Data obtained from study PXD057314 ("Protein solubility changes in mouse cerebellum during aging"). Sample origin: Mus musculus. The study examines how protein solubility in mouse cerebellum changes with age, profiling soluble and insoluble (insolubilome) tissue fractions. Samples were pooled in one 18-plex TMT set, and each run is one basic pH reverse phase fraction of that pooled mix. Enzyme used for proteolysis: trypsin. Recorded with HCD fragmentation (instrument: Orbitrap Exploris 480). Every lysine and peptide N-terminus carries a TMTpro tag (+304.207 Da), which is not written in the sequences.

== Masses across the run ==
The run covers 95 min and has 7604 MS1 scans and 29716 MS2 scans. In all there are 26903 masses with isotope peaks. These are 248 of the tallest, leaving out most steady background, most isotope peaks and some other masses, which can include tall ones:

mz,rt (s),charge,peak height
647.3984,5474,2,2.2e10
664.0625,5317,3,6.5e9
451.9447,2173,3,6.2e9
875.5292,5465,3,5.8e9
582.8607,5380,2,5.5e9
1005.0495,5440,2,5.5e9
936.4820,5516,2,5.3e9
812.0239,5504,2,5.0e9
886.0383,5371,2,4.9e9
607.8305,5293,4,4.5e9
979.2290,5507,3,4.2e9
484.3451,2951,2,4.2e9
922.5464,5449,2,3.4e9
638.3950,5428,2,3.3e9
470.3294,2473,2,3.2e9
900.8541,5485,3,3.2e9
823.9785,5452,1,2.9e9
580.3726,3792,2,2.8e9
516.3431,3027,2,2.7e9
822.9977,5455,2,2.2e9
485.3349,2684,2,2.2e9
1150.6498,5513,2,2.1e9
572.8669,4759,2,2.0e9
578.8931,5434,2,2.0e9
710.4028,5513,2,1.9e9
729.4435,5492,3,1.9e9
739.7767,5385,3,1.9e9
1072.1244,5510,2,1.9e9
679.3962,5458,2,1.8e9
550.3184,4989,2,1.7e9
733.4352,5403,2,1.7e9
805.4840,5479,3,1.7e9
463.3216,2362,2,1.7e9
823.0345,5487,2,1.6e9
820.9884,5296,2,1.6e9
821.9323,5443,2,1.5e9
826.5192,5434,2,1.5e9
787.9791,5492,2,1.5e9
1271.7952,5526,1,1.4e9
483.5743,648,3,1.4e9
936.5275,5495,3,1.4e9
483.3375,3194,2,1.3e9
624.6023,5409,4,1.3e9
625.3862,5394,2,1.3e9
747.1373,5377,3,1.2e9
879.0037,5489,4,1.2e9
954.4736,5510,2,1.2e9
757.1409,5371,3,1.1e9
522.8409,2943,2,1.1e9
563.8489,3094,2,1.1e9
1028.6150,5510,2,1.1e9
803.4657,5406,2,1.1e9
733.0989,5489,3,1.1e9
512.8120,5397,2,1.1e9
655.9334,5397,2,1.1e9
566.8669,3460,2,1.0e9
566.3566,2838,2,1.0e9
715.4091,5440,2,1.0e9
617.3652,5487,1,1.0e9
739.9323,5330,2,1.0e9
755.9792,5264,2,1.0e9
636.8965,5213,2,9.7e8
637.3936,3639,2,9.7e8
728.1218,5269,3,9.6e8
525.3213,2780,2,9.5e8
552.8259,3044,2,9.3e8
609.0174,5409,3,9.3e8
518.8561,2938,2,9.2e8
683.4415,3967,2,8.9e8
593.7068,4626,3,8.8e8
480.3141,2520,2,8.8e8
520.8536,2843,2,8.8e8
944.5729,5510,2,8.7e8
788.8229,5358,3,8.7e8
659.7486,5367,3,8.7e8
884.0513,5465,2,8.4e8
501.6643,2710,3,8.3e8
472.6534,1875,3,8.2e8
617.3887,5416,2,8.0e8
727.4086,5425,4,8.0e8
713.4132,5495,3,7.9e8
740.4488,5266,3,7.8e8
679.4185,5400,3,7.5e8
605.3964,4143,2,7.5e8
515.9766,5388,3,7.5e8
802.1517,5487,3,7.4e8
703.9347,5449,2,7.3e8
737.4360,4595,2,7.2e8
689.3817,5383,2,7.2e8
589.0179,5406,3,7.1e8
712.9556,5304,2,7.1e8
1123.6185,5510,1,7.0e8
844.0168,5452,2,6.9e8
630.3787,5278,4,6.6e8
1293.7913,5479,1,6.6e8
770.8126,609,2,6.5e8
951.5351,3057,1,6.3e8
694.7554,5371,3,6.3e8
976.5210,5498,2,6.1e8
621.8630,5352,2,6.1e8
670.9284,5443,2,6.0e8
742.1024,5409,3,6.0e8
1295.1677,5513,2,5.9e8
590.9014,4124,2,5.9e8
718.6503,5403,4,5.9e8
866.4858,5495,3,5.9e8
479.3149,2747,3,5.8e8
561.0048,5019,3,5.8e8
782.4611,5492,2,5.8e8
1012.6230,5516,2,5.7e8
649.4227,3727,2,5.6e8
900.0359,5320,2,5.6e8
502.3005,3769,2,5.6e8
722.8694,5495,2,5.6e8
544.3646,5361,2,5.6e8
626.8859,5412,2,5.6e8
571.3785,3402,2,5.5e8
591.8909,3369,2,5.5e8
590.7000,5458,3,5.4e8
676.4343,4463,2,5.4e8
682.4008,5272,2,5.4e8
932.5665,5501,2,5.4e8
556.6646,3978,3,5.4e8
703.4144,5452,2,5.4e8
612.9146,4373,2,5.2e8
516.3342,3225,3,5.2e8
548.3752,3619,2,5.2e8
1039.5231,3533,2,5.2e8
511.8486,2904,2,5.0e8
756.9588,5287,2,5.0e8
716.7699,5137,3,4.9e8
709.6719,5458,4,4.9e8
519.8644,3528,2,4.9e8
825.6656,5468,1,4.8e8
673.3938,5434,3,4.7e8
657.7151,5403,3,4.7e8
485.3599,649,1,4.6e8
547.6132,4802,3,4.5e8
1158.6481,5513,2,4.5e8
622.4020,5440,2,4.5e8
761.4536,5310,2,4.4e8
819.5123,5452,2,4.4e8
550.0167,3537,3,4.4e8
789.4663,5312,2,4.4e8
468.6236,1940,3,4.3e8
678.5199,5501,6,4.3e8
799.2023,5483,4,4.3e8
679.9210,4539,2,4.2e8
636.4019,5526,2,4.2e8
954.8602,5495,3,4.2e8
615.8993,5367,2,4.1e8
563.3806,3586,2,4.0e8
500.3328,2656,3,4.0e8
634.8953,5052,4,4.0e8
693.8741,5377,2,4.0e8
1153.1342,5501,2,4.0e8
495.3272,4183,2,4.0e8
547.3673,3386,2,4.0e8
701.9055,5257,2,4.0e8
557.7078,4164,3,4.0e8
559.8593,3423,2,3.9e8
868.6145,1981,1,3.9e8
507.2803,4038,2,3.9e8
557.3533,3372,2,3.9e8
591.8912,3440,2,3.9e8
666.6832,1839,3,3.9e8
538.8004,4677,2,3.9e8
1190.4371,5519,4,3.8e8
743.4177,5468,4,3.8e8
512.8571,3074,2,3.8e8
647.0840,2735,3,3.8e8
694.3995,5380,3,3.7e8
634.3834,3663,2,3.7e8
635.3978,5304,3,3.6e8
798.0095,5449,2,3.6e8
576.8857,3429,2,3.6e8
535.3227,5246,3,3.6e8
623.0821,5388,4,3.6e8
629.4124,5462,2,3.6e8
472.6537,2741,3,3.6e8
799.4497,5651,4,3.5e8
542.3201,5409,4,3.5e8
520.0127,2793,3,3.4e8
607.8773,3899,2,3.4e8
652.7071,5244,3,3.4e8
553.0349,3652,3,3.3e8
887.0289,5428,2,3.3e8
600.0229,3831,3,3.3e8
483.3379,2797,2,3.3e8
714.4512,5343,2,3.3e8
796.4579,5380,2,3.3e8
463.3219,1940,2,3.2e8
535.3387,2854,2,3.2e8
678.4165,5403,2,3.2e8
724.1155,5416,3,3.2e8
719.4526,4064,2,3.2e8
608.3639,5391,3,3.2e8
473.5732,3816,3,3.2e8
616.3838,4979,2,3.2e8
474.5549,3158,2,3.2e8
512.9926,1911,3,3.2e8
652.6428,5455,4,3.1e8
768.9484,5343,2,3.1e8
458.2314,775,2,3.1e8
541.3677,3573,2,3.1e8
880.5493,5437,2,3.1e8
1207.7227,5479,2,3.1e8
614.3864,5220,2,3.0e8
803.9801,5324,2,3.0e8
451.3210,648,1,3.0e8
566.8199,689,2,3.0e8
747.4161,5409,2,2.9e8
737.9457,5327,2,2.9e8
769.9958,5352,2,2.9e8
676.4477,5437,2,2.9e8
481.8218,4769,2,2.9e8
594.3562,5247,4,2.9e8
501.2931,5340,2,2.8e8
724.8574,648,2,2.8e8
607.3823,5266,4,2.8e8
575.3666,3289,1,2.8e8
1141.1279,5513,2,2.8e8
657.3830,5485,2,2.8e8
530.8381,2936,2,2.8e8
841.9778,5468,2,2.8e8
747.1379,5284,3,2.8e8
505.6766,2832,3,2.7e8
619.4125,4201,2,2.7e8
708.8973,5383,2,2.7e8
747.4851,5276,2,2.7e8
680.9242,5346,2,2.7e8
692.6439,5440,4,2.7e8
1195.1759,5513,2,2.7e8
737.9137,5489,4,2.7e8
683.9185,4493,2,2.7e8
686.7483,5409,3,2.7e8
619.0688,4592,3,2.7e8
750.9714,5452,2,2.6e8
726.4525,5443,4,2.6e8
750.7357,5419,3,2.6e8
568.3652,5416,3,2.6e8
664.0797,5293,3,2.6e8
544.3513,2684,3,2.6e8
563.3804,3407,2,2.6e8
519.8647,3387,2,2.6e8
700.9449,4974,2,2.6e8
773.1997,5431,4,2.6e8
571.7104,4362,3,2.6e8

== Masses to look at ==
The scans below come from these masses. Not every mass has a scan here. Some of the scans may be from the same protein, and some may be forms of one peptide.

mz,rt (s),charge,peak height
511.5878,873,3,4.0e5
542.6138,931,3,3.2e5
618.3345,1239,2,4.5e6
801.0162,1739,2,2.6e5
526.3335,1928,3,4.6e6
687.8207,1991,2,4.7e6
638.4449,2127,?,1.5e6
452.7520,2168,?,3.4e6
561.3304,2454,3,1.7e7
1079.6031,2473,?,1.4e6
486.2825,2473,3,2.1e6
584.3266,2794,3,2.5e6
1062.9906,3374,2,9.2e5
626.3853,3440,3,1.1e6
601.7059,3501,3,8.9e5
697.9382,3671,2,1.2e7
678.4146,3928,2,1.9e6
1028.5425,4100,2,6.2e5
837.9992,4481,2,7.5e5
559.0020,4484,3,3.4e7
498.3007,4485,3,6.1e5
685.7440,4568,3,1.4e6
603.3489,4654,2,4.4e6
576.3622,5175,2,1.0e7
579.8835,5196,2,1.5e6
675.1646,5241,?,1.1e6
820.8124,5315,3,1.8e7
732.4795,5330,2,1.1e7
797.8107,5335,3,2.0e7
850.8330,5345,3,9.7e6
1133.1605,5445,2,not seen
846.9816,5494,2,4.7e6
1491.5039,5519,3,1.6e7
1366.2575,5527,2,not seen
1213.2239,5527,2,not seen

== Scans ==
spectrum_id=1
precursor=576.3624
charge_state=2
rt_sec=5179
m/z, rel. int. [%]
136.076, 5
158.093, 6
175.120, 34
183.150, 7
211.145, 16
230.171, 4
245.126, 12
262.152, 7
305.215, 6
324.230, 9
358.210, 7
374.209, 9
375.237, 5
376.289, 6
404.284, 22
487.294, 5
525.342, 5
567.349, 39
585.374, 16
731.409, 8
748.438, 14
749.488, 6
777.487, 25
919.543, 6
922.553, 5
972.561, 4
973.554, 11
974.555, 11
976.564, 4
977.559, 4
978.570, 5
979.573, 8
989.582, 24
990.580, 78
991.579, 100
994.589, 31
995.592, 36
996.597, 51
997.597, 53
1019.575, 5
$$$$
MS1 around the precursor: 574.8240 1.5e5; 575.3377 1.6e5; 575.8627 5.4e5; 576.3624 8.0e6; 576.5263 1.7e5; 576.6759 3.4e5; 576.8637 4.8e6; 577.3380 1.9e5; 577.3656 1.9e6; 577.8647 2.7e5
Peak labels:
136.076 Imm-Y
158.093 y1-NH3
175.120 y1
245.126 y2-NH3
262.152 y2
305.215 cleaved tag
324.230 internal-PLI
358.210 y3-NH3
374.209 internal-YPL
375.237 y3
376.289 a1
404.284 b1
487.294 internal-YPLI
567.349 b2
585.374 y5
731.409 y6-NH3
748.438 y6
749.488 a4
777.487 b4
Candidate: VYPLISR
Chance of being right: 0.99
Protein: Mitogen-activated protein kinase kinase kinase kinase 4 (Map4k4, P97820)

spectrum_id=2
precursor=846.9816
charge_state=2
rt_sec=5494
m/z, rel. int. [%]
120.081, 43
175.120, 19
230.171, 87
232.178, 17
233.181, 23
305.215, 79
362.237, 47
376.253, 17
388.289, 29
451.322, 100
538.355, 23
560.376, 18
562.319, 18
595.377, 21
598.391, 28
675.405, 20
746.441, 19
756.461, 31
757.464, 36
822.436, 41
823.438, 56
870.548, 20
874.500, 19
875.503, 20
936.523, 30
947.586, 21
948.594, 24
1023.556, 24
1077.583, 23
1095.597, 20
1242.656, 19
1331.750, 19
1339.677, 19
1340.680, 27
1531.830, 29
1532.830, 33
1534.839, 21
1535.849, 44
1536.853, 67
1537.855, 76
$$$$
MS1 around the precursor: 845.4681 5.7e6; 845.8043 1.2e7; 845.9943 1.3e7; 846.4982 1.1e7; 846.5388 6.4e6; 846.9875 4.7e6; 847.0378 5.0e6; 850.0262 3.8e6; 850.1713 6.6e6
Peak labels:
120.081 Imm-F
305.215 cleaved tag
376.253 b1
451.322 y1
538.355 y2
560.376 b3
Candidate: ALAFFGEDSK
Chance of being right: 0.90
Protein: Delphilin (Grid2ip, Q0QWG9)

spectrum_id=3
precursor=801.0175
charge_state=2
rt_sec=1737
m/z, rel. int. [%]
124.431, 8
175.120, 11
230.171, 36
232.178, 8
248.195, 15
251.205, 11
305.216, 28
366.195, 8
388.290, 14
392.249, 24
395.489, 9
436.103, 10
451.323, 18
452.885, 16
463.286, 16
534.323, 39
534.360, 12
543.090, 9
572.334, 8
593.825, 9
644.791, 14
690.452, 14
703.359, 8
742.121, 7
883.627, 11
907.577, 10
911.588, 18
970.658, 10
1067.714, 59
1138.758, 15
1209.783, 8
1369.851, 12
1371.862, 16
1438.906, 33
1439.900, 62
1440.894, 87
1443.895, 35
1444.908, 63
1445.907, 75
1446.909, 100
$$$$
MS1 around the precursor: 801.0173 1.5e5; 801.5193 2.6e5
Peak labels:
305.216 cleaved tag
392.249 b1
451.323 y1
463.286 b2
534.323 b3
534.360 y4²⁺
883.627 y2
970.658 y3
1067.714 y4
1138.758 y5
1209.783 y6
Candidate: SAAPSKK
Chance of being right: 0.99
Protein: Poly [ADP-ribose] polymerase 1 (Parp1, P11103)

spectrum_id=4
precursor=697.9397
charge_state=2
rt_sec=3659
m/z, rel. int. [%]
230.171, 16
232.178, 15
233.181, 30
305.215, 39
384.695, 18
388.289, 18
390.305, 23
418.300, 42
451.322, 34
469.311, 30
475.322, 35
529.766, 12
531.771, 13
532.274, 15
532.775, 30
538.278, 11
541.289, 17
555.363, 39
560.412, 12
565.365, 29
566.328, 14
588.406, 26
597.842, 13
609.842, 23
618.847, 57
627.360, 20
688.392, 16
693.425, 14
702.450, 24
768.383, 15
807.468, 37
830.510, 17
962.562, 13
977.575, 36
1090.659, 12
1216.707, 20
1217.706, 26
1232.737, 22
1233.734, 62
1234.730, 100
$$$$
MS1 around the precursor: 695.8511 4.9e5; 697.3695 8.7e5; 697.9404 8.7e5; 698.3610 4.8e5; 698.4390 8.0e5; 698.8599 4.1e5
Peak labels:
305.215 cleaved tag
390.305 a1
418.300 b1
451.322 y1
475.322 b2
560.412 a3
565.365 y2
588.406 b3
693.425 y3
702.450 b4
807.468 y4
830.510 b5
977.575 y6
Candidate: LGINQNK
Chance of being right: 0.99
Protein: Sodium/hydrogen exchanger 3 (Slc9a3, G3X939)

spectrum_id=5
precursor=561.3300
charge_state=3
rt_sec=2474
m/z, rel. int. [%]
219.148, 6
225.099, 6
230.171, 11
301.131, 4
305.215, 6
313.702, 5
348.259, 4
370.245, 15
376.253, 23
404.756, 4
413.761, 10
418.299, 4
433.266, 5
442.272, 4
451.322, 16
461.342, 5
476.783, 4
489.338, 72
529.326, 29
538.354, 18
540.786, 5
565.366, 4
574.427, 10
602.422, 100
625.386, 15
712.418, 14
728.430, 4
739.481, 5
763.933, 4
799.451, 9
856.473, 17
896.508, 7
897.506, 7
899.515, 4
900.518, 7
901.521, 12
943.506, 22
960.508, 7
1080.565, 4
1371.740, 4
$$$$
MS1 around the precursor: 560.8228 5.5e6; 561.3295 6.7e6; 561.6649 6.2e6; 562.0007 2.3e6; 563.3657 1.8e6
Peak labels:
225.099 internal-HS
305.215 cleaved tag
348.259 a1
370.245 b4²⁺
376.253 b1
404.756 b5-H2O²⁺
413.761 b5²⁺
433.266 b6-H2O²⁺
442.272 b6²⁺
451.322 y1
461.342 a2
476.783 b7-H2O²⁺
489.338 b2
538.354 y2
540.786 y8²⁺
574.427 a3
602.422 b3
625.386 y3
712.418 y4
739.481 b4
799.451 y5
856.473 y6
943.506 y7
1080.565 y8
Candidate: ALLHSGSSSSK
Chance of being right: 0.99
Protein: Centrosomal protein of 170 kDa (Cep170, Q6A065)

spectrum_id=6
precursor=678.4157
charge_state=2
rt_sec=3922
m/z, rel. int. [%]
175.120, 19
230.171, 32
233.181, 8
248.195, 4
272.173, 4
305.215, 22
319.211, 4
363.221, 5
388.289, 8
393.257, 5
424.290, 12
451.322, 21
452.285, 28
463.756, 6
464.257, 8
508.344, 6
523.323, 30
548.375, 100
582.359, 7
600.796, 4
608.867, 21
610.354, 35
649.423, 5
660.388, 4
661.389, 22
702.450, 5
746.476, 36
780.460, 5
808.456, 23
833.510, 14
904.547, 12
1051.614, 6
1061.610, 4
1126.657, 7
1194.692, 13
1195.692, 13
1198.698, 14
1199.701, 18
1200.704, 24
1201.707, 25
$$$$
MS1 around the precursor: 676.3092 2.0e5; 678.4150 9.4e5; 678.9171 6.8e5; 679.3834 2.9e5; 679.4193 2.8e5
Peak labels:
305.215 cleaved tag
424.290 a1
451.322 y1
452.285 b1
523.323 b2
548.375 y2
582.359 a3
610.354 b3
649.423 y3
746.476 y4
780.460 a5
808.456 b5
833.510 y5
904.547 y6
Candidate: FASPTPK
Chance of being right: 0.99
Protein: E3 ubiquitin-protein ligase MYCBP2 (Mycbp2, Q7TPH6)

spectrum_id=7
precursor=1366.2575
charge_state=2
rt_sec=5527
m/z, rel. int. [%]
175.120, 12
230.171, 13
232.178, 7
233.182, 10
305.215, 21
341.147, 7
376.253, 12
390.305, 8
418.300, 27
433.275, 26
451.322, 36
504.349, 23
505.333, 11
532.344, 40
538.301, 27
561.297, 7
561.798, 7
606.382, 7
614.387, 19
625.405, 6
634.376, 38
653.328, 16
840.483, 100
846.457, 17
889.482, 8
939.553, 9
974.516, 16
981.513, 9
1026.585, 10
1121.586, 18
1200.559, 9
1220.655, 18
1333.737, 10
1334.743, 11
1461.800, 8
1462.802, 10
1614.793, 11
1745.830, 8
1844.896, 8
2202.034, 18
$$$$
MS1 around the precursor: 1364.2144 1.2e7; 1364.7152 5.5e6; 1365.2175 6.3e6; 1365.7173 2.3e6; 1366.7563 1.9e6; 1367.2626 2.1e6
Peak labels:
305.215 cleaved tag
341.147 internal-PDQ
390.305 a1
418.300 b1
451.322 y1
505.333 b2
606.382 a3
614.387 y2
634.376 b3
840.483 y4
846.457 b5
939.553 y5
974.516 b6
1026.585 y6
1121.586 b7
1220.655 b8
1333.737 b9
1334.743 b9 isotope
1461.800 b10
1462.802 b10 isotope
Candidate: LSEPDQFVLQMLSVPEYK
Chance of being right: 0.99
Protein: Delphilin (Grid2ip, Q0QWG9)

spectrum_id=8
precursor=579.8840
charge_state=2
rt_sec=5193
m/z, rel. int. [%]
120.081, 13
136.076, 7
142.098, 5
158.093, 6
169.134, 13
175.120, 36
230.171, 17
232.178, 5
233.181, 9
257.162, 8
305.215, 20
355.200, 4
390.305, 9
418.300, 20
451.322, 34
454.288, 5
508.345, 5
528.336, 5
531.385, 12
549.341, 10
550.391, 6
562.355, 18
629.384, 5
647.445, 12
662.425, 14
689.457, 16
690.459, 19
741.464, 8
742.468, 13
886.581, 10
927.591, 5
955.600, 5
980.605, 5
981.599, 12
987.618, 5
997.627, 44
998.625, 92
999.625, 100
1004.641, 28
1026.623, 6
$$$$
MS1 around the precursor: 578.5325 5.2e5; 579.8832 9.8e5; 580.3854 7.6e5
Peak labels:
158.093 y1-NH3
175.120 y1
257.162 y2-NH3
305.215 cleaved tag
390.305 a1
418.300 b1
531.385 b2
689.457 b4
741.464 y7
Candidate: ILTGPVVR
Chance of being right: 0.75
Close rivals: LLTGPVVR (0.20)
Mass alone cannot separate the I and L versions.
Protein: Chromodomain-helicase-DNA-binding protein 9 (Chd9, Q8BYH8) (or a close relative)

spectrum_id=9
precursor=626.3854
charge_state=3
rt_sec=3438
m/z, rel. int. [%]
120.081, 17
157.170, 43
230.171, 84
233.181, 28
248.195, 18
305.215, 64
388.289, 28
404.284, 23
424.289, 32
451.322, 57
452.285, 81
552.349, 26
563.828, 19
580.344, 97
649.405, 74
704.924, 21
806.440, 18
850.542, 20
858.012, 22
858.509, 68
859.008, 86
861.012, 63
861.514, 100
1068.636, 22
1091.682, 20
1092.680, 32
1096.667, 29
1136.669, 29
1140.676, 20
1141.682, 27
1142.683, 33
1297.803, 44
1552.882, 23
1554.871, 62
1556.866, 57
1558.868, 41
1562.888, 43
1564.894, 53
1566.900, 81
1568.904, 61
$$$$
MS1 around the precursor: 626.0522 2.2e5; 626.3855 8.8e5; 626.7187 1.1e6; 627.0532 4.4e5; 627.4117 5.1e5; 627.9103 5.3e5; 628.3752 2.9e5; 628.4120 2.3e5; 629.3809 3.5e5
Peak labels:
120.081 Imm-F
305.215 cleaved tag
424.289 a1
451.322 y1
452.285 b1
552.349 a2
580.344 b2
649.405 y6²⁺
704.924 y7-NH3²⁺
806.440 b4
1297.803 y6
Candidate: FQPESTKK
Chance of being right: 0.98
Protein: Glia-derived nexin (Serpine2, Q07235)

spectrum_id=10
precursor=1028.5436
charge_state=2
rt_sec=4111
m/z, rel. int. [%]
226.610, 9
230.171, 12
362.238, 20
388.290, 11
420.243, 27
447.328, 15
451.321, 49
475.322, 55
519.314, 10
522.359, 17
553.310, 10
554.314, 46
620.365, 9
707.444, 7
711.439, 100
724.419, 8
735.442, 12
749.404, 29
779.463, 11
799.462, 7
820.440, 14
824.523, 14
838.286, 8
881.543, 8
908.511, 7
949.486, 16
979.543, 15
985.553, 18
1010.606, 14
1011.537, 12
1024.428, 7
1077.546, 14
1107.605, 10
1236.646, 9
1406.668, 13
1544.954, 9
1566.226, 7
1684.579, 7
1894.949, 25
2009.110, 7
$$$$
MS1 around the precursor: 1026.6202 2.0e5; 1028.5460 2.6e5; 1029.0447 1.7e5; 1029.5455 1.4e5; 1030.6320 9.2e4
Peak labels:
420.243 b1
451.321 y1
519.314 b2
522.359 y2
620.365 b3
749.404 b4
779.463 y4
820.440 b5
908.511 y5
949.486 b6
979.543 y6
1077.546 b7
1107.605 y7
1236.646 y8
1406.668 b10
Candidate: DVTEAEQAEEQAK
Chance of being right: 0.99
Protein: Transducin beta-like protein 3 (Tbl3, Q8C4J7)

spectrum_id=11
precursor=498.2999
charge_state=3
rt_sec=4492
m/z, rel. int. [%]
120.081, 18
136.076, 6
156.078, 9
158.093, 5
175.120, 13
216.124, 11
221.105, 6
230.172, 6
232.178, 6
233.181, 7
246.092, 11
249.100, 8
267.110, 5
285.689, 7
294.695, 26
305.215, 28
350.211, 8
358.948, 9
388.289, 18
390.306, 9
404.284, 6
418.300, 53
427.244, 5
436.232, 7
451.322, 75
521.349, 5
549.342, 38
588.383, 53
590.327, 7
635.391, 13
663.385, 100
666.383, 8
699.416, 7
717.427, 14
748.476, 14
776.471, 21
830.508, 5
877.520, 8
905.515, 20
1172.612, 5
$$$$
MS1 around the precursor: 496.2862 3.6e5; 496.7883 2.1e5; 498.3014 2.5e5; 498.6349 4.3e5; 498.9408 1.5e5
Peak labels:
246.092 internal-MN
249.100 internal-EH-H2O
267.110 internal-EH
294.695 y2²⁺
305.215 cleaved tag
350.211 y3-H2O²⁺
390.306 a1
418.300 b1
451.322 y1
521.349 a2
549.342 b2
588.383 y2
635.391 a3
663.385 b3
699.416 y3-H2O
717.427 y3
748.476 a4
776.471 b4
830.508 y4
877.520 a5
905.515 b5
Candidate: LMNLEHK
Chance of being right: 0.99
Protein: Chromodomain-helicase-DNA-binding protein 9 (Chd9, Q8BYH8)

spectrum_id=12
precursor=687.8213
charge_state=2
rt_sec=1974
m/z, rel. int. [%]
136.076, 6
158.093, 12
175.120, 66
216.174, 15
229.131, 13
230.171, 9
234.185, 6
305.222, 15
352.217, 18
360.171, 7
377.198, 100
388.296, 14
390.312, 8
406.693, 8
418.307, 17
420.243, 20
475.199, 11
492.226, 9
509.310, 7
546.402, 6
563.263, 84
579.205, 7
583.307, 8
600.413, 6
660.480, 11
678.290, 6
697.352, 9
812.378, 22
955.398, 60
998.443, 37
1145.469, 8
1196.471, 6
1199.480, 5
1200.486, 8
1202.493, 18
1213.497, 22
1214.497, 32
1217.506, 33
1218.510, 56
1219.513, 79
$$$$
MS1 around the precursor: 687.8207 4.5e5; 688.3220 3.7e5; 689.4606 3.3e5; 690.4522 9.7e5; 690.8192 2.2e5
Peak labels:
136.076 Imm-Y
158.093 y1-NH3
175.120 y1
229.131 y2-NH3
360.171 y3-NH3
377.198 y3
420.243 b1
475.199 y4-NH3
492.226 y4
563.263 y5
583.307 b2
678.290 y6
697.352 b3
812.378 b4
955.398 y8
998.443 b6
Candidate: DYNDADMAR
Chance of being right: 0.99
Protein: LRP chaperone MESD (Mesd, Q9ERE7)

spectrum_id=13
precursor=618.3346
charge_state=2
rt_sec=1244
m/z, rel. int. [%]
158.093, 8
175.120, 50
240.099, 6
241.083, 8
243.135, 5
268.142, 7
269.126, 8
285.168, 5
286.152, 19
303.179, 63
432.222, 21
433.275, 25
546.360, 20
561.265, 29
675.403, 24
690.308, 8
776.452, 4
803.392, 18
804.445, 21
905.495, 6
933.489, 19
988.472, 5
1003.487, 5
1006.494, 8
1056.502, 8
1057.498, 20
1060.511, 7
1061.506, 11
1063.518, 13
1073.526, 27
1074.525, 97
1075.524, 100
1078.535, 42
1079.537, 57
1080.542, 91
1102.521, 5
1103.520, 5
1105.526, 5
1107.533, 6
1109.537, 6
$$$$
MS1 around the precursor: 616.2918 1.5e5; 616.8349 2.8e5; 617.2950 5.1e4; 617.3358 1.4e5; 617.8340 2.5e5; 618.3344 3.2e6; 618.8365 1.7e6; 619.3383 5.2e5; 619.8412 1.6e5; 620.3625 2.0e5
Peak labels:
158.093 y1-NH3
175.120 y1
285.168 y2-H2O
286.152 y2-NH3
303.179 y2
432.222 y3
433.275 b1
546.360 b2
561.265 y4
675.403 b3
690.308 y5
776.452 a4
803.392 y6
804.445 b4
905.495 a5
933.489 b5
Candidate: QLEEEQR
Chance of being right: 0.99
Protein: Mitogen-activated protein kinase kinase kinase kinase 4 (Map4k4, P97820) (or a close relative)

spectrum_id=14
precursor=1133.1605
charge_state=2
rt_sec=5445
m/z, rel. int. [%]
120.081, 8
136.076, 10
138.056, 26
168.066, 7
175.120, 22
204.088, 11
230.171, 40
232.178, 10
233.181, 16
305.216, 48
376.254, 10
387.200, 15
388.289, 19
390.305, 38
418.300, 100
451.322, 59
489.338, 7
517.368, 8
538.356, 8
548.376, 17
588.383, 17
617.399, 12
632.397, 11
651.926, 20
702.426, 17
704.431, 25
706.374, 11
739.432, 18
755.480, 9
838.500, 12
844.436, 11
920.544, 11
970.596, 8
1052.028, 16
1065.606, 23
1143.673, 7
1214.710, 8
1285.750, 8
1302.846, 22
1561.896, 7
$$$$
Peak labels:
305.216 cleaved tag
390.305 a1
418.300 b1
451.322 y1
489.338 b2
538.356 y2
617.399 b4
704.431 b5
739.432 y5
838.500 y6
1143.673 b10
1214.710 b11
1285.750 b12
1561.896 y15
Candidate: LAGASPATVAAAAAVGSGSK
Chance of being right: 0.99
Protein: Protein flightless-1 homolog (Flii, Q9JJ28)

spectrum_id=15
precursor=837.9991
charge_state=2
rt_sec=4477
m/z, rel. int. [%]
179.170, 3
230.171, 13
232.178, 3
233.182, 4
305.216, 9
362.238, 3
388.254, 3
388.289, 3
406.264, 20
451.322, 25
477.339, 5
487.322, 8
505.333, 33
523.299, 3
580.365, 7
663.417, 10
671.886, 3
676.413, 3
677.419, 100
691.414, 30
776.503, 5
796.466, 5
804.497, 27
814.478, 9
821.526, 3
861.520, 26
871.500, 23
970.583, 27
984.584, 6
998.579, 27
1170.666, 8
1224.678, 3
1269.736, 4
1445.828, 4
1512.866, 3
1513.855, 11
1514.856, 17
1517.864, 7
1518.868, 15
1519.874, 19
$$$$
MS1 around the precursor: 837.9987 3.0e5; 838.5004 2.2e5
Peak labels:
305.216 cleaved tag
406.264 b1
451.322 y1
477.339 a2
487.322 b2-H2O
505.333 b2
580.365 y2
663.417 a3
677.419 y3
691.414 b3
776.503 a4
796.466 y4-H2O
804.497 b4
814.478 y4
861.520 b5
871.500 y5
970.583 a6
984.584 y6
998.579 b6
1170.666 y7
1224.678 b8
1269.736 y8
Candidate: TVWLGHPEK
Chance of being right: 0.99
Protein: Probable phospholipid-transporting ATPase IIA (Atp9a, O70228)

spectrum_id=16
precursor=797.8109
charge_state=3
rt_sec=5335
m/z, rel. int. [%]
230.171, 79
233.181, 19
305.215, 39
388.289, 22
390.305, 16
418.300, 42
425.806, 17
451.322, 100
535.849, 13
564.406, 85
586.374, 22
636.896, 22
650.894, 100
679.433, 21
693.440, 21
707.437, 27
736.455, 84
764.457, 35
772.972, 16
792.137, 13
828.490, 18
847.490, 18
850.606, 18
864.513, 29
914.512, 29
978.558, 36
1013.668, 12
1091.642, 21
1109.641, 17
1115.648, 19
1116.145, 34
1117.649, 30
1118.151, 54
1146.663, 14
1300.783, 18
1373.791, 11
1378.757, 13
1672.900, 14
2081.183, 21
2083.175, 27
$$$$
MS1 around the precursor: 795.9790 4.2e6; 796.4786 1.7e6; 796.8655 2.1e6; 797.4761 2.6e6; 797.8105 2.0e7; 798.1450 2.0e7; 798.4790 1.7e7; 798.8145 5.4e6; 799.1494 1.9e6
Peak labels:
305.215 cleaved tag
390.305 a1
418.300 b1
425.806 b2²⁺
451.322 y1
535.849 b4²⁺
564.406 y2
586.374 b5²⁺
650.894 b6²⁺
679.433 y3
707.437 b7²⁺
736.455 y4
764.457 b8²⁺
792.137 precursor-NH3³⁺
828.490 b9²⁺
847.490 y5-NH3
850.606 b2
864.513 y5
914.512 b11²⁺
978.558 y6
1013.668 b3
1091.642 y7
1300.783 b6
1378.757 y10
Candidate: LKYGTELNQGDLK
Chance of being right: 0.99
Protein: Striatin-3 (Strn3, Q9ERG2)

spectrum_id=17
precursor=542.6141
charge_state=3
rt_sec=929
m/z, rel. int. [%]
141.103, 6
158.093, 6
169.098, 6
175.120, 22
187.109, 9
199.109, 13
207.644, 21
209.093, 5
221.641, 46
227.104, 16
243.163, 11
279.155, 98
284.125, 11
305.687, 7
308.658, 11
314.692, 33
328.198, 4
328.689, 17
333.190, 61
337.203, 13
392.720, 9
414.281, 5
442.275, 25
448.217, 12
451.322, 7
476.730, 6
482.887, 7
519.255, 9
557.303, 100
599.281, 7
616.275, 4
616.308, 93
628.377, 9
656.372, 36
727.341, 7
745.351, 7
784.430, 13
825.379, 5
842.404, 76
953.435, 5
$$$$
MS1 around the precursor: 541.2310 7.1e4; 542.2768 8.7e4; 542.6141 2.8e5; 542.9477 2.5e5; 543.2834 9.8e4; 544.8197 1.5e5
Peak labels:
141.103 internal-PA-CO
158.093 y1-NH3
169.098 internal-PA
175.120 y1
199.109 internal-PE-CO
209.093 internal-PE-H2O
221.641 b1²⁺
227.104 internal-PE
279.155 b2²⁺
284.125 internal-PAD
308.658 y6²⁺
328.689 b3²⁺
333.190 y3
392.720 b4²⁺
414.281 a1
442.275 b1
448.217 y4
476.730 y9-H2O²⁺
519.255 y5
557.303 b2
599.281 y6-NH3
616.308 y6
628.377 a3
656.372 b3
727.341 y7-H2O
745.351 y7
784.430 b4
825.379 y8-NH3
842.404 y8
953.435 y9-NH3
Candidate: HDVQPEPADGTR
Chance of being right: 0.99
Protein: Metal transporter CNNM3 (Cnnm3, Q32NY4)

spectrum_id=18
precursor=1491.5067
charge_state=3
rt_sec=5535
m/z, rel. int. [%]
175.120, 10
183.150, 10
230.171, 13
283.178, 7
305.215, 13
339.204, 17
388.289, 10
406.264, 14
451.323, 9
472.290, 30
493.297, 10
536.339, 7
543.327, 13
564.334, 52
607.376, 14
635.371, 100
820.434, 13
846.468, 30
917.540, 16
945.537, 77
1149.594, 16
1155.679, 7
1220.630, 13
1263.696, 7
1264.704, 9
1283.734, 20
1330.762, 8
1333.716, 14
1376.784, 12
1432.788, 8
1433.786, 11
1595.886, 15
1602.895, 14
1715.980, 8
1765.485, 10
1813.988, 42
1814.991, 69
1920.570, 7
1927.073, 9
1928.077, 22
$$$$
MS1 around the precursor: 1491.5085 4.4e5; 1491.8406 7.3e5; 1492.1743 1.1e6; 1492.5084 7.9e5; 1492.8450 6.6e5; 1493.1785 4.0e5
Peak labels:
175.120 y1
305.215 cleaved tag
339.204 internal-PLQ
406.264 b1
472.290 y4
493.297 b2
536.339 a3
543.327 y5
564.334 b3
607.376 a4
635.371 b4
820.434 y7
846.468 b7
917.540 a8
945.537 b8
1149.594 y10
1155.679 b10
1220.630 y11
1264.704 b19-H2O²⁺
1283.734 b11
1333.716 y12
1432.788 y13
1433.786 y13 isotope
1602.895 y15
1813.988 y17
1814.991 y17 isotope
1927.073 y18
Candidate: TSAAPGGVPLQPQDLEFTKLPNGLVIASLENYAPLSR
Chance of being right: 0.99
Protein: Cytochrome b-c1 complex subunit 2, mitochondrial (Uqcrc2, Q9DB77)

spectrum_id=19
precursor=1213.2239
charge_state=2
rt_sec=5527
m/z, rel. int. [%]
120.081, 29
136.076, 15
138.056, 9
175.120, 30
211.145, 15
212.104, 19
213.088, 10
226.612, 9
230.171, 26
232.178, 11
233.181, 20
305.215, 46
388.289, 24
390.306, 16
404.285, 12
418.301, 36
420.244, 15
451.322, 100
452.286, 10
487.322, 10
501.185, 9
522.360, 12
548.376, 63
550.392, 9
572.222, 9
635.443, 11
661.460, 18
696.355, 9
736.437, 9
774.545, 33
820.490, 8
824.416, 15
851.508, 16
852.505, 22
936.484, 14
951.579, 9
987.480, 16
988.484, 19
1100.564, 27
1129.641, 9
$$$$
Peak labels:
120.081 Imm-F
136.076 Imm-Y
305.215 cleaved tag
420.244 b1
451.322 y1
696.355 b3
774.545 y4
824.416 b4
987.480 b5
988.484 b5 isotope
1100.564 b6
Candidate: DFEQYLPLVIEPLIK
Chance of being right: 0.80
Protein: Ran-binding protein 6 (Ranbp6, Q8BIV3), if the peptide is right

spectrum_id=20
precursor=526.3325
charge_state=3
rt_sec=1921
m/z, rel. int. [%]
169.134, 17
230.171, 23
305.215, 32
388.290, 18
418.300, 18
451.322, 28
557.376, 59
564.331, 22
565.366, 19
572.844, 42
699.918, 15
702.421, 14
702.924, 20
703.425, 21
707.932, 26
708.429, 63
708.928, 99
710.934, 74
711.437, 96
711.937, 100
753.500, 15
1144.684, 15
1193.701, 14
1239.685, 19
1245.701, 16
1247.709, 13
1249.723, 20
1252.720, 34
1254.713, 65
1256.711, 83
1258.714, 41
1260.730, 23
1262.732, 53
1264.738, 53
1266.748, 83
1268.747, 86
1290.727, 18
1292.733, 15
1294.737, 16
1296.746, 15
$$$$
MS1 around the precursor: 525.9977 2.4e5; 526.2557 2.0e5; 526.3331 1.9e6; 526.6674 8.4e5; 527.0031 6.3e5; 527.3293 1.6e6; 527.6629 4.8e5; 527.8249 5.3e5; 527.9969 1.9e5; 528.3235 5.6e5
Peak labels:
305.215 cleaved tag
418.300 b1
451.322 y1
557.376 b2-NH3
565.366 y2
753.500 b4-NH3
Candidate: LRPVNQNK
Chance of being right: 0.90
Protein: RNA-binding protein FXR1 (Fxr1, Q61584)

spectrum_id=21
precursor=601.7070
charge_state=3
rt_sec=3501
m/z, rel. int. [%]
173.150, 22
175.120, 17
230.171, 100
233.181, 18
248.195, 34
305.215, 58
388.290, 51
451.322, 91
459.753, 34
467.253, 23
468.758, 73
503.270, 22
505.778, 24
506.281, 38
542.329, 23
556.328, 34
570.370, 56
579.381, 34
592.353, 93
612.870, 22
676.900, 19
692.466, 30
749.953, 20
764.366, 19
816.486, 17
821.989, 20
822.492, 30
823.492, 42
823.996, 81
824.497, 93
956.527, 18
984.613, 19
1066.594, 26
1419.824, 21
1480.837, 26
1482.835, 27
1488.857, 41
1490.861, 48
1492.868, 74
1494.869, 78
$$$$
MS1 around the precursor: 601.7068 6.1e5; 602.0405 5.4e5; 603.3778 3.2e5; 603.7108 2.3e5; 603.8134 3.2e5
Peak labels:
305.215 cleaved tag
451.322 y1
556.328 b4²⁺
579.381 y2
612.870 b5²⁺
676.900 b6²⁺
692.466 y3
1066.594 y6
Candidate: KMENIQK
Chance of being right: 0.35
Close rivals: KMNEIQK (0.30)
Another sequence also explains some of the peaks.

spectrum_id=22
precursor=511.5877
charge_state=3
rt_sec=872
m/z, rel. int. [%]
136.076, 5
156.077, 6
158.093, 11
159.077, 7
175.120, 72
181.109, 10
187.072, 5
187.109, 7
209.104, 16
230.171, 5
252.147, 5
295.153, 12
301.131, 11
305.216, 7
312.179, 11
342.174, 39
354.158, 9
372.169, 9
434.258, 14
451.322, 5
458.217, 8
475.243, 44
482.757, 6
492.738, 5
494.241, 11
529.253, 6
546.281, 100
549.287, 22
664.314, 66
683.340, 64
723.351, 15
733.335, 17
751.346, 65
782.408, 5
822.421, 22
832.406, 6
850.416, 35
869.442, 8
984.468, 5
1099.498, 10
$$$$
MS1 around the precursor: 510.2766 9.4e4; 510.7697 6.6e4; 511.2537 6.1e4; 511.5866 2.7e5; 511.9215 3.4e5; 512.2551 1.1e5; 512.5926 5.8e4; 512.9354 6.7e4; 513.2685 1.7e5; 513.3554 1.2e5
Peak labels:
136.076 Imm-Y
158.093 y1-NH3
175.120 y1
181.109 internal-HA-CO
187.109 internal-SV
209.104 internal-HA
295.153 y2-NH3
301.131 internal-YH
305.216 cleaved tag
312.179 y2
342.174 y5²⁺
372.169 internal-HAY
434.258 b1
458.217 y3-NH3
475.243 y3
492.738 y8²⁺
494.241 b6²⁺
529.253 y4-NH3
546.281 y4
549.287 b2
664.314 b3
683.340 y5
723.351 a4
733.335 b4-H2O
751.346 b4
782.408 y6
822.421 a5
832.406 b5-H2O
850.416 b5
869.442 y7
984.468 y8
1099.498 y9
Candidate: EDDSVHAYHR
Chance of being right: 0.99
Protein: Endonuclease G, mitochondrial (Endog, O08600)

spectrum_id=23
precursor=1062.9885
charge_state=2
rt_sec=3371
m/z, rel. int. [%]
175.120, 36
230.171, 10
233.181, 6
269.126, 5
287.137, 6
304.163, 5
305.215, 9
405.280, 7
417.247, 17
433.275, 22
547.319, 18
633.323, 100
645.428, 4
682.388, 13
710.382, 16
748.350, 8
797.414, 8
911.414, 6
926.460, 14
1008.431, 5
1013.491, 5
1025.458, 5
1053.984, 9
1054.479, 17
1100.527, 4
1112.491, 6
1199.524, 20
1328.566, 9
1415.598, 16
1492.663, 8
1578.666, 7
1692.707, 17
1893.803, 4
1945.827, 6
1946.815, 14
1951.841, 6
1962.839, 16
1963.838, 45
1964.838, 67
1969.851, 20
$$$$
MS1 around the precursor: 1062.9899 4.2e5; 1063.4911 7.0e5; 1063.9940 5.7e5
Peak labels:
175.120 y1
287.137 y2-NH3
304.163 y2
305.215 cleaved tag
405.280 a1
417.247 y3
433.275 b1
547.319 b2
633.323 y5
682.388 a3
710.382 b3
748.350 y6
797.414 b4
911.414 y7
926.460 b5
1008.431 y8-NH3
1013.491 b6
1025.458 y8
1053.984 precursor-H2O²⁺
1054.479 precursor-NH3²⁺
1100.527 b7
1112.491 y9
1199.524 y10
1328.566 y11
1415.598 y12
1492.663 b10
1578.666 y13
1692.707 y14
Candidate: QNYSESSNYDSELER
Chance of being right: 0.99
Protein: Transcriptional regulator ATRX (Atrx, Q61687)

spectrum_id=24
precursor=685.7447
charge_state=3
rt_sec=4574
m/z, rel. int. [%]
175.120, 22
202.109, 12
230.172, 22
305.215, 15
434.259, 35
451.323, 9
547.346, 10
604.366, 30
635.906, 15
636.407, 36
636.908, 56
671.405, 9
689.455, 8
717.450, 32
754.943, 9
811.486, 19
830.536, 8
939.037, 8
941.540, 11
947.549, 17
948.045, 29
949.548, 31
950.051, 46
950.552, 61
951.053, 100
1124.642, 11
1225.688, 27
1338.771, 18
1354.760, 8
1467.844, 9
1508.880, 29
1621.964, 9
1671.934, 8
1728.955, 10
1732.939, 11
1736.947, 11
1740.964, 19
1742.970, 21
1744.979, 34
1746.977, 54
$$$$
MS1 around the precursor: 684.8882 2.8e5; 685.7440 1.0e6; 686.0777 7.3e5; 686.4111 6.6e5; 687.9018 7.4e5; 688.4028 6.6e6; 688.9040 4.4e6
Peak labels:
175.120 y1
305.215 cleaved tag
434.259 b1
547.346 b2
604.366 b3
689.455 a4
717.450 b4
754.943 y11²⁺
811.486 y12²⁺
830.536 b5
1124.642 y7
1225.688 y8
1338.771 y9
1508.880 y11
1621.964 y12
Candidate: EIGILTTNKNTSR
Chance of being right: 0.99
Protein: Abl interactor 1 (Abi1, Q8CBW3) (or a close relative)

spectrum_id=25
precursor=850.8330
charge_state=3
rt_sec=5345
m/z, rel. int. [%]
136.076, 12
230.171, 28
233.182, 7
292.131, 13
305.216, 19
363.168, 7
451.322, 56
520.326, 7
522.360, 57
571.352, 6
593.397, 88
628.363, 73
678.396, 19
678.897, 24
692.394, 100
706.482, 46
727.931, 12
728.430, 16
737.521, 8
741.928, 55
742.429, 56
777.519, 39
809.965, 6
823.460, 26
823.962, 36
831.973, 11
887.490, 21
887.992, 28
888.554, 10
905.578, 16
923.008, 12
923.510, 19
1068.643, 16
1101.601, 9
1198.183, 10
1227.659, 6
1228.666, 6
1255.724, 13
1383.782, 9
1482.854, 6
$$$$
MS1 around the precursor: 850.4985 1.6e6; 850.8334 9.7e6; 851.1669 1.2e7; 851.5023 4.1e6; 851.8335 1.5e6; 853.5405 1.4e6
Peak labels:
136.076 Imm-Y
292.131 internal-YQ
305.216 cleaved tag
363.168 internal-YQA
451.322 y1
520.326 b4²⁺
522.360 y2
593.397 y3
628.363 b6²⁺
692.394 b7²⁺
706.482 y4
737.521 b1
741.928 b8²⁺
742.429 b8²⁺ isotope
777.519 y5
823.460 b9²⁺
823.962 b9²⁺ isotope
887.490 b10²⁺
887.992 b10²⁺ isotope
888.554 y6-NH3
905.578 y6
923.008 b11²⁺
923.510 b11²⁺ isotope
1068.643 y7
1255.724 b6
1383.782 b7
1482.854 b8
Candidate: KNSTTDQVYQAIAAK
Chance of being right: 0.99
Protein: Sorting nexin-27 (Snx27, Q3UHD6)

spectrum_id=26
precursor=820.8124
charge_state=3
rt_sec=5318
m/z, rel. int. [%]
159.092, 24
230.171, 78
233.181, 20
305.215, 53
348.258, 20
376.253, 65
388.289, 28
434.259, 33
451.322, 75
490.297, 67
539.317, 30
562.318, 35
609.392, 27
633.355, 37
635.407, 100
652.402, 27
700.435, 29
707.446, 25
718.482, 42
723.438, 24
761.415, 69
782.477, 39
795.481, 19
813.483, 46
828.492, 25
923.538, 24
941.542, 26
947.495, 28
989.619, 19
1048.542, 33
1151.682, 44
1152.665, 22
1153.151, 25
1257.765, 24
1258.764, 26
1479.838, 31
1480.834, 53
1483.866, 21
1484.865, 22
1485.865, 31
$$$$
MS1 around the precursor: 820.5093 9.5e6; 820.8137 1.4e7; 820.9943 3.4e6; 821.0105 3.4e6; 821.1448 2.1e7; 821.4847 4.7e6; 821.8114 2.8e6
Peak labels:
159.092 Imm-W
305.215 cleaved tag
434.259 b1
451.322 y1
562.318 b2
633.355 b3
635.407 y3
761.415 b4
782.477 y4
941.542 y11-NH3²⁺
947.495 b5
1048.542 b6
Candidate: EQAQWTPTKFPSK
Chance of being right: 0.99
Protein: Centrosomal protein of 170 kDa (Cep170, Q6A065)
Further peaks fit a co-eluting peptide: ANPIQGFSAK [z=2] - b2 490.297, y3 609.392, b4 700.435, y5 813.483, b5 828.492, y8 1151.682

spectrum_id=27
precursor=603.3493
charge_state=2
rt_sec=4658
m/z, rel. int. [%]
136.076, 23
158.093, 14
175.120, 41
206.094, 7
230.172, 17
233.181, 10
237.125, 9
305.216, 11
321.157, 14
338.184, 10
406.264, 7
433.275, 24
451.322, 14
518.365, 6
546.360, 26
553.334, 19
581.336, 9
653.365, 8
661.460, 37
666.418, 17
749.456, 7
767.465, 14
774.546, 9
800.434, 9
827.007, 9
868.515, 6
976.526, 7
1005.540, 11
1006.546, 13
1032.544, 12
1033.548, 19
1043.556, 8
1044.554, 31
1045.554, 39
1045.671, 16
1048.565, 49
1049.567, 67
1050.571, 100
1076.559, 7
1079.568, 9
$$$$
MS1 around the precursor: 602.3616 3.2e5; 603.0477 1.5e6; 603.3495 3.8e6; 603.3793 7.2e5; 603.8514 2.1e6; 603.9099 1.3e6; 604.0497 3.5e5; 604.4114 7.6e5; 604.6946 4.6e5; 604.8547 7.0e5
Peak labels:
136.076 Imm-Y
158.093 y1-NH3
175.120 y1
305.216 cleaved tag
321.157 y2-NH3
338.184 y2
406.264 b1
553.334 b2
653.365 y5
666.418 b3
749.456 b4-H2O
767.465 b4
800.434 y6
868.515 b5
Candidate: TFLTTYR
Chance of being right: 0.99
Protein: Son of sevenless homolog 1 (Sos1, Q62245) (or a close relative)

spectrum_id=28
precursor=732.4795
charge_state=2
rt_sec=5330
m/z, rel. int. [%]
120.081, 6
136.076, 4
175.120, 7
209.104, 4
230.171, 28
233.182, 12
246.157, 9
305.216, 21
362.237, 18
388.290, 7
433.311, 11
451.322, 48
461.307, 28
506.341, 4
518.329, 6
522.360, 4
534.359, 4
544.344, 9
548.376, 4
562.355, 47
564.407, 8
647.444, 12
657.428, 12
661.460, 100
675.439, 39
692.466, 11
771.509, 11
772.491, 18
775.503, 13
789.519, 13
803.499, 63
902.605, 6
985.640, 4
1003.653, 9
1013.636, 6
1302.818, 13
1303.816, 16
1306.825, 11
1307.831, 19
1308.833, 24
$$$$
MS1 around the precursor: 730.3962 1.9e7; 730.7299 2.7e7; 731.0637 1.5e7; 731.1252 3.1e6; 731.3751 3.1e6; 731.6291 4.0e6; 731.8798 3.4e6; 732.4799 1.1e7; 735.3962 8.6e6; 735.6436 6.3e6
Peak labels:
305.216 cleaved tag
362.237 b1
433.311 a2
451.322 y1
461.307 b2
534.359 a3
544.344 b3-H2O
562.355 b3
564.407 y2
647.444 a4
657.428 b4-H2O
661.460 y3
675.439 b4
771.509 y4-H2O
772.491 y4-NH3
775.503 a5
789.519 y4
803.499 b5
902.605 y5
985.640 y6-H2O
1003.653 y6
1013.636 b7
Candidate: GVTIQPLK
Chance of being right: 0.99
Protein: Large ribosomal subunit protein uL15m (Mrpl15, Q9CPR5)

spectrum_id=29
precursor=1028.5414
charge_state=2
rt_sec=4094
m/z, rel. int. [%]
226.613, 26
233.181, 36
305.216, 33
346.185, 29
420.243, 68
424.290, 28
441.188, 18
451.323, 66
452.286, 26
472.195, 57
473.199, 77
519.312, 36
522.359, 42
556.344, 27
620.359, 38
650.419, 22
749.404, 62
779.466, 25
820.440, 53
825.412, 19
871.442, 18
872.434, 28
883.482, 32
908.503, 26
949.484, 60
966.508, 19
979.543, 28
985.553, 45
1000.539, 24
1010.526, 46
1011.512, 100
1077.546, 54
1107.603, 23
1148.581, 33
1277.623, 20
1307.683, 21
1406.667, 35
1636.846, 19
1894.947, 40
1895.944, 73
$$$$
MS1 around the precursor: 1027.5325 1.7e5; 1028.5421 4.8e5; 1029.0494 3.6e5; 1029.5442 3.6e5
Same precursor as scan 10 and at about the same time. Recurring here: scan 10's b7, b10, y1, y2, y4, y5, y6 and y7.
Peak labels:
305.216 cleaved tag
420.243 b1
451.323 y1
519.312 b2
522.359 y2
620.359 b3
650.419 y3
749.404 b4
779.466 y4
820.440 b5
908.503 y5
949.484 b6
979.543 y6
1077.546 b7
1107.603 y7
1148.581 b8
1277.623 b9
1307.683 y9
1406.667 b10
1636.846 y12
Candidate: DVTEAEQAEEQAK
Chance of being right: 0.99
Protein: Transducin beta-like protein 3 (Tbl3, Q8C4J7)

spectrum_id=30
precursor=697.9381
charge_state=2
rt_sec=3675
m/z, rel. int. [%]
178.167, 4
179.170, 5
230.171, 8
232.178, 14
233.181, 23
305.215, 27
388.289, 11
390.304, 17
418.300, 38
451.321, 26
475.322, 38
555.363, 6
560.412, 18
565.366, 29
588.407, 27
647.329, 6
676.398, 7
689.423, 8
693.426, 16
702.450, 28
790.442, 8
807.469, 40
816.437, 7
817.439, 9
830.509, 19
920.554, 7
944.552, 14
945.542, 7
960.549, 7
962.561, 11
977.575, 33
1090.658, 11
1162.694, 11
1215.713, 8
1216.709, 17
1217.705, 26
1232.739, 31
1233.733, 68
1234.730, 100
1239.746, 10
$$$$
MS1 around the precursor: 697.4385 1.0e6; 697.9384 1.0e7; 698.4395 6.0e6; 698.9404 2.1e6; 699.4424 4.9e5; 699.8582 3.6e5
Same precursor as scan 4 and at about the same time. The peaks in common include that scan's b3, b4, b5, y1, y2, y3, y4 and y6.
Peak labels:
305.215 cleaved tag
390.304 a1
418.300 b1
451.321 y1
475.322 b2
560.412 a3
565.366 y2
588.407 b3
676.398 y3-NH3
689.423 precursor-NH3²⁺
693.426 y3
702.450 b4
790.442 y4-NH3
807.469 y4
830.509 b5
920.554 y5
944.552 b6
960.549 y6-NH3
977.575 y6
Candidate: LGINQNK
Chance of being right: 0.99
Protein: Sodium/hydrogen exchanger 3 (Slc9a3, G3X939)

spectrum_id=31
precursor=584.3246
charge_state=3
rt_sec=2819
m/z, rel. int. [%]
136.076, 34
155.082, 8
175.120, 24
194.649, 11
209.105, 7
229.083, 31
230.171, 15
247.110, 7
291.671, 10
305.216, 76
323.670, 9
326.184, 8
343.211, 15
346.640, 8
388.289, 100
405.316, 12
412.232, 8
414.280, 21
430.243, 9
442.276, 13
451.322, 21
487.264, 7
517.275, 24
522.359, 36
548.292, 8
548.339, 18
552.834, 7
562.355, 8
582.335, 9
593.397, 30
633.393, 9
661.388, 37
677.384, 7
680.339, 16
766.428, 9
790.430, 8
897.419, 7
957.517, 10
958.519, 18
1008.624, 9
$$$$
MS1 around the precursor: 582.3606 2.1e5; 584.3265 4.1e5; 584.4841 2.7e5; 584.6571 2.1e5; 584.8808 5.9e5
Peak labels:
305.216 cleaved tag
323.670 b3²⁺
414.280 a1
442.276 b1
451.322 y1
522.359 y2
582.335 b3-CH4SO
593.397 y3
957.517 b6-CH4SO
Candidate: HM(ox)GLFDHAAK
Chance of being right: 0.99
Protein: Isocitrate dehydrogenase [NAD] subunit alpha, mitochondrial (Idh3a, Q9D6R2)

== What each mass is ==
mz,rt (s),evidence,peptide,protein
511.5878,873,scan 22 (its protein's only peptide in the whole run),EDDSVHAYHR,Endog (rests on one peptide)
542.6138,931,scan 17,HDVQPEPADGTR,Cnnm3
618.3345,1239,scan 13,QLEEEQR,Map4k4 (or a close relative)
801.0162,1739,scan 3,SAAPSKK,Parp1
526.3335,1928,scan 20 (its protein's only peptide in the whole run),LRPVNQNK,Fxr1 (rests on one peptide)
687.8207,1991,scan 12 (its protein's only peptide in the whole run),DYNDADMAR,Mesd (rests on one peptide)
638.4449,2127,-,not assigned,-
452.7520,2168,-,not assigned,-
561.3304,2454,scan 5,ALLHSGSSSSK,Cep170
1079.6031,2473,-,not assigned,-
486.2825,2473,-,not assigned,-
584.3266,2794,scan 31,HM(ox)GLFDHAAK,Idh3a
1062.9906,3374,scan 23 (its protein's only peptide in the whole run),QNYSESSNYDSELER,Atrx (rests on one peptide)
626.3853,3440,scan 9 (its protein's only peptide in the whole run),FQPESTKK,Serpine2 (rests on one peptide)
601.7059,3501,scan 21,KMENIQK (only a guess),-
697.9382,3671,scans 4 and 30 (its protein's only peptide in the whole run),LGINQNK,Slc9a3 (rests on one peptide)
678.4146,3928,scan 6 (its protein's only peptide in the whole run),FASPTPK,Mycbp2 (rests on one peptide)
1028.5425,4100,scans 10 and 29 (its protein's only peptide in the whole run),DVTEAEQAEEQAK,Tbl3 (rests on one peptide)
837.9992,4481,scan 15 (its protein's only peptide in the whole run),TVWLGHPEK,Atp9a (rests on one peptide)
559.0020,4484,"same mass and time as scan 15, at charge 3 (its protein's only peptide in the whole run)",TVWLGHPEK,Atp9a (rests on one peptide)
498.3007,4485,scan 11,LMNLEHK,Chd9
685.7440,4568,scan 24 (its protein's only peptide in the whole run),EIGILTTNKNTSR,Abi1 (or a close relative) (rests on one peptide)
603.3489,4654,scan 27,TFLTTYR,Sos1 (or a close relative)
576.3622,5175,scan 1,VYPLISR,Map4k4
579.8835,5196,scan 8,ILTGPVVR (I or L uncertain),Chd9 (or a close relative)
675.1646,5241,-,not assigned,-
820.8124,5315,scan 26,EQAQWTPTKFPSK,Cep170
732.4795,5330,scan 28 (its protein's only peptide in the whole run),GVTIQPLK,Mrpl15 (rests on one peptide)
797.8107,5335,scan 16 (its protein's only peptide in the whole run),LKYGTELNQGDLK,Strn3 (rests on one peptide)
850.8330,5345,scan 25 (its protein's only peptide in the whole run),KNSTTDQVYQAIAAK,Snx27 (rests on one peptide)
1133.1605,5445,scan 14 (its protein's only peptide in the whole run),LAGASPATVAAAAAVGSGSK,Flii (rests on one peptide)
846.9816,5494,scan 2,ALAFFGEDSK,Grid2ip
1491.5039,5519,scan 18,TSAAPGGVPLQPQDLEFTKLPNGLVIASLENYAPLSR,Uqcrc2
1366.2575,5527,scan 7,LSEPDQFVLQMLSVPEYK,Grid2ip
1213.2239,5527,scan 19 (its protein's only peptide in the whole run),DFEQYLPLVIEPLIK (uncertain),"Ranbp6, if the peptide is right (rests on one peptide)"

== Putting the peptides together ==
- Scans 1 and 13: 2 peptides of Mitogen-activated protein kinase kinase kinase kinase 4 (Map4k4, P97820). These scans cover residues 470-476 and 952-958 of its 1233 residues. 1 of the peptides could also come from a close relative.
- Scans 2 and 7: 2 peptides of Delphilin (Grid2ip, Q0QWG9). These scans cover residues 952-969 and 1152-1161 of its 1203 residues.
- Scans 5 and 26: 2 peptides of Centrosomal protein of 170 kDa (Cep170, Q6A065). These scans cover residues 711-721 and 747-759 of its 1588 residues.
- Scans 8 and 11: 2 peptides of Chromodomain-helicase-DNA-binding protein 9 (Chd9, Q8BYH8). These scans cover residues 1014-1020 and 2607-2614 of its 2885 residues. 1 of the peptides could also come from a close relative.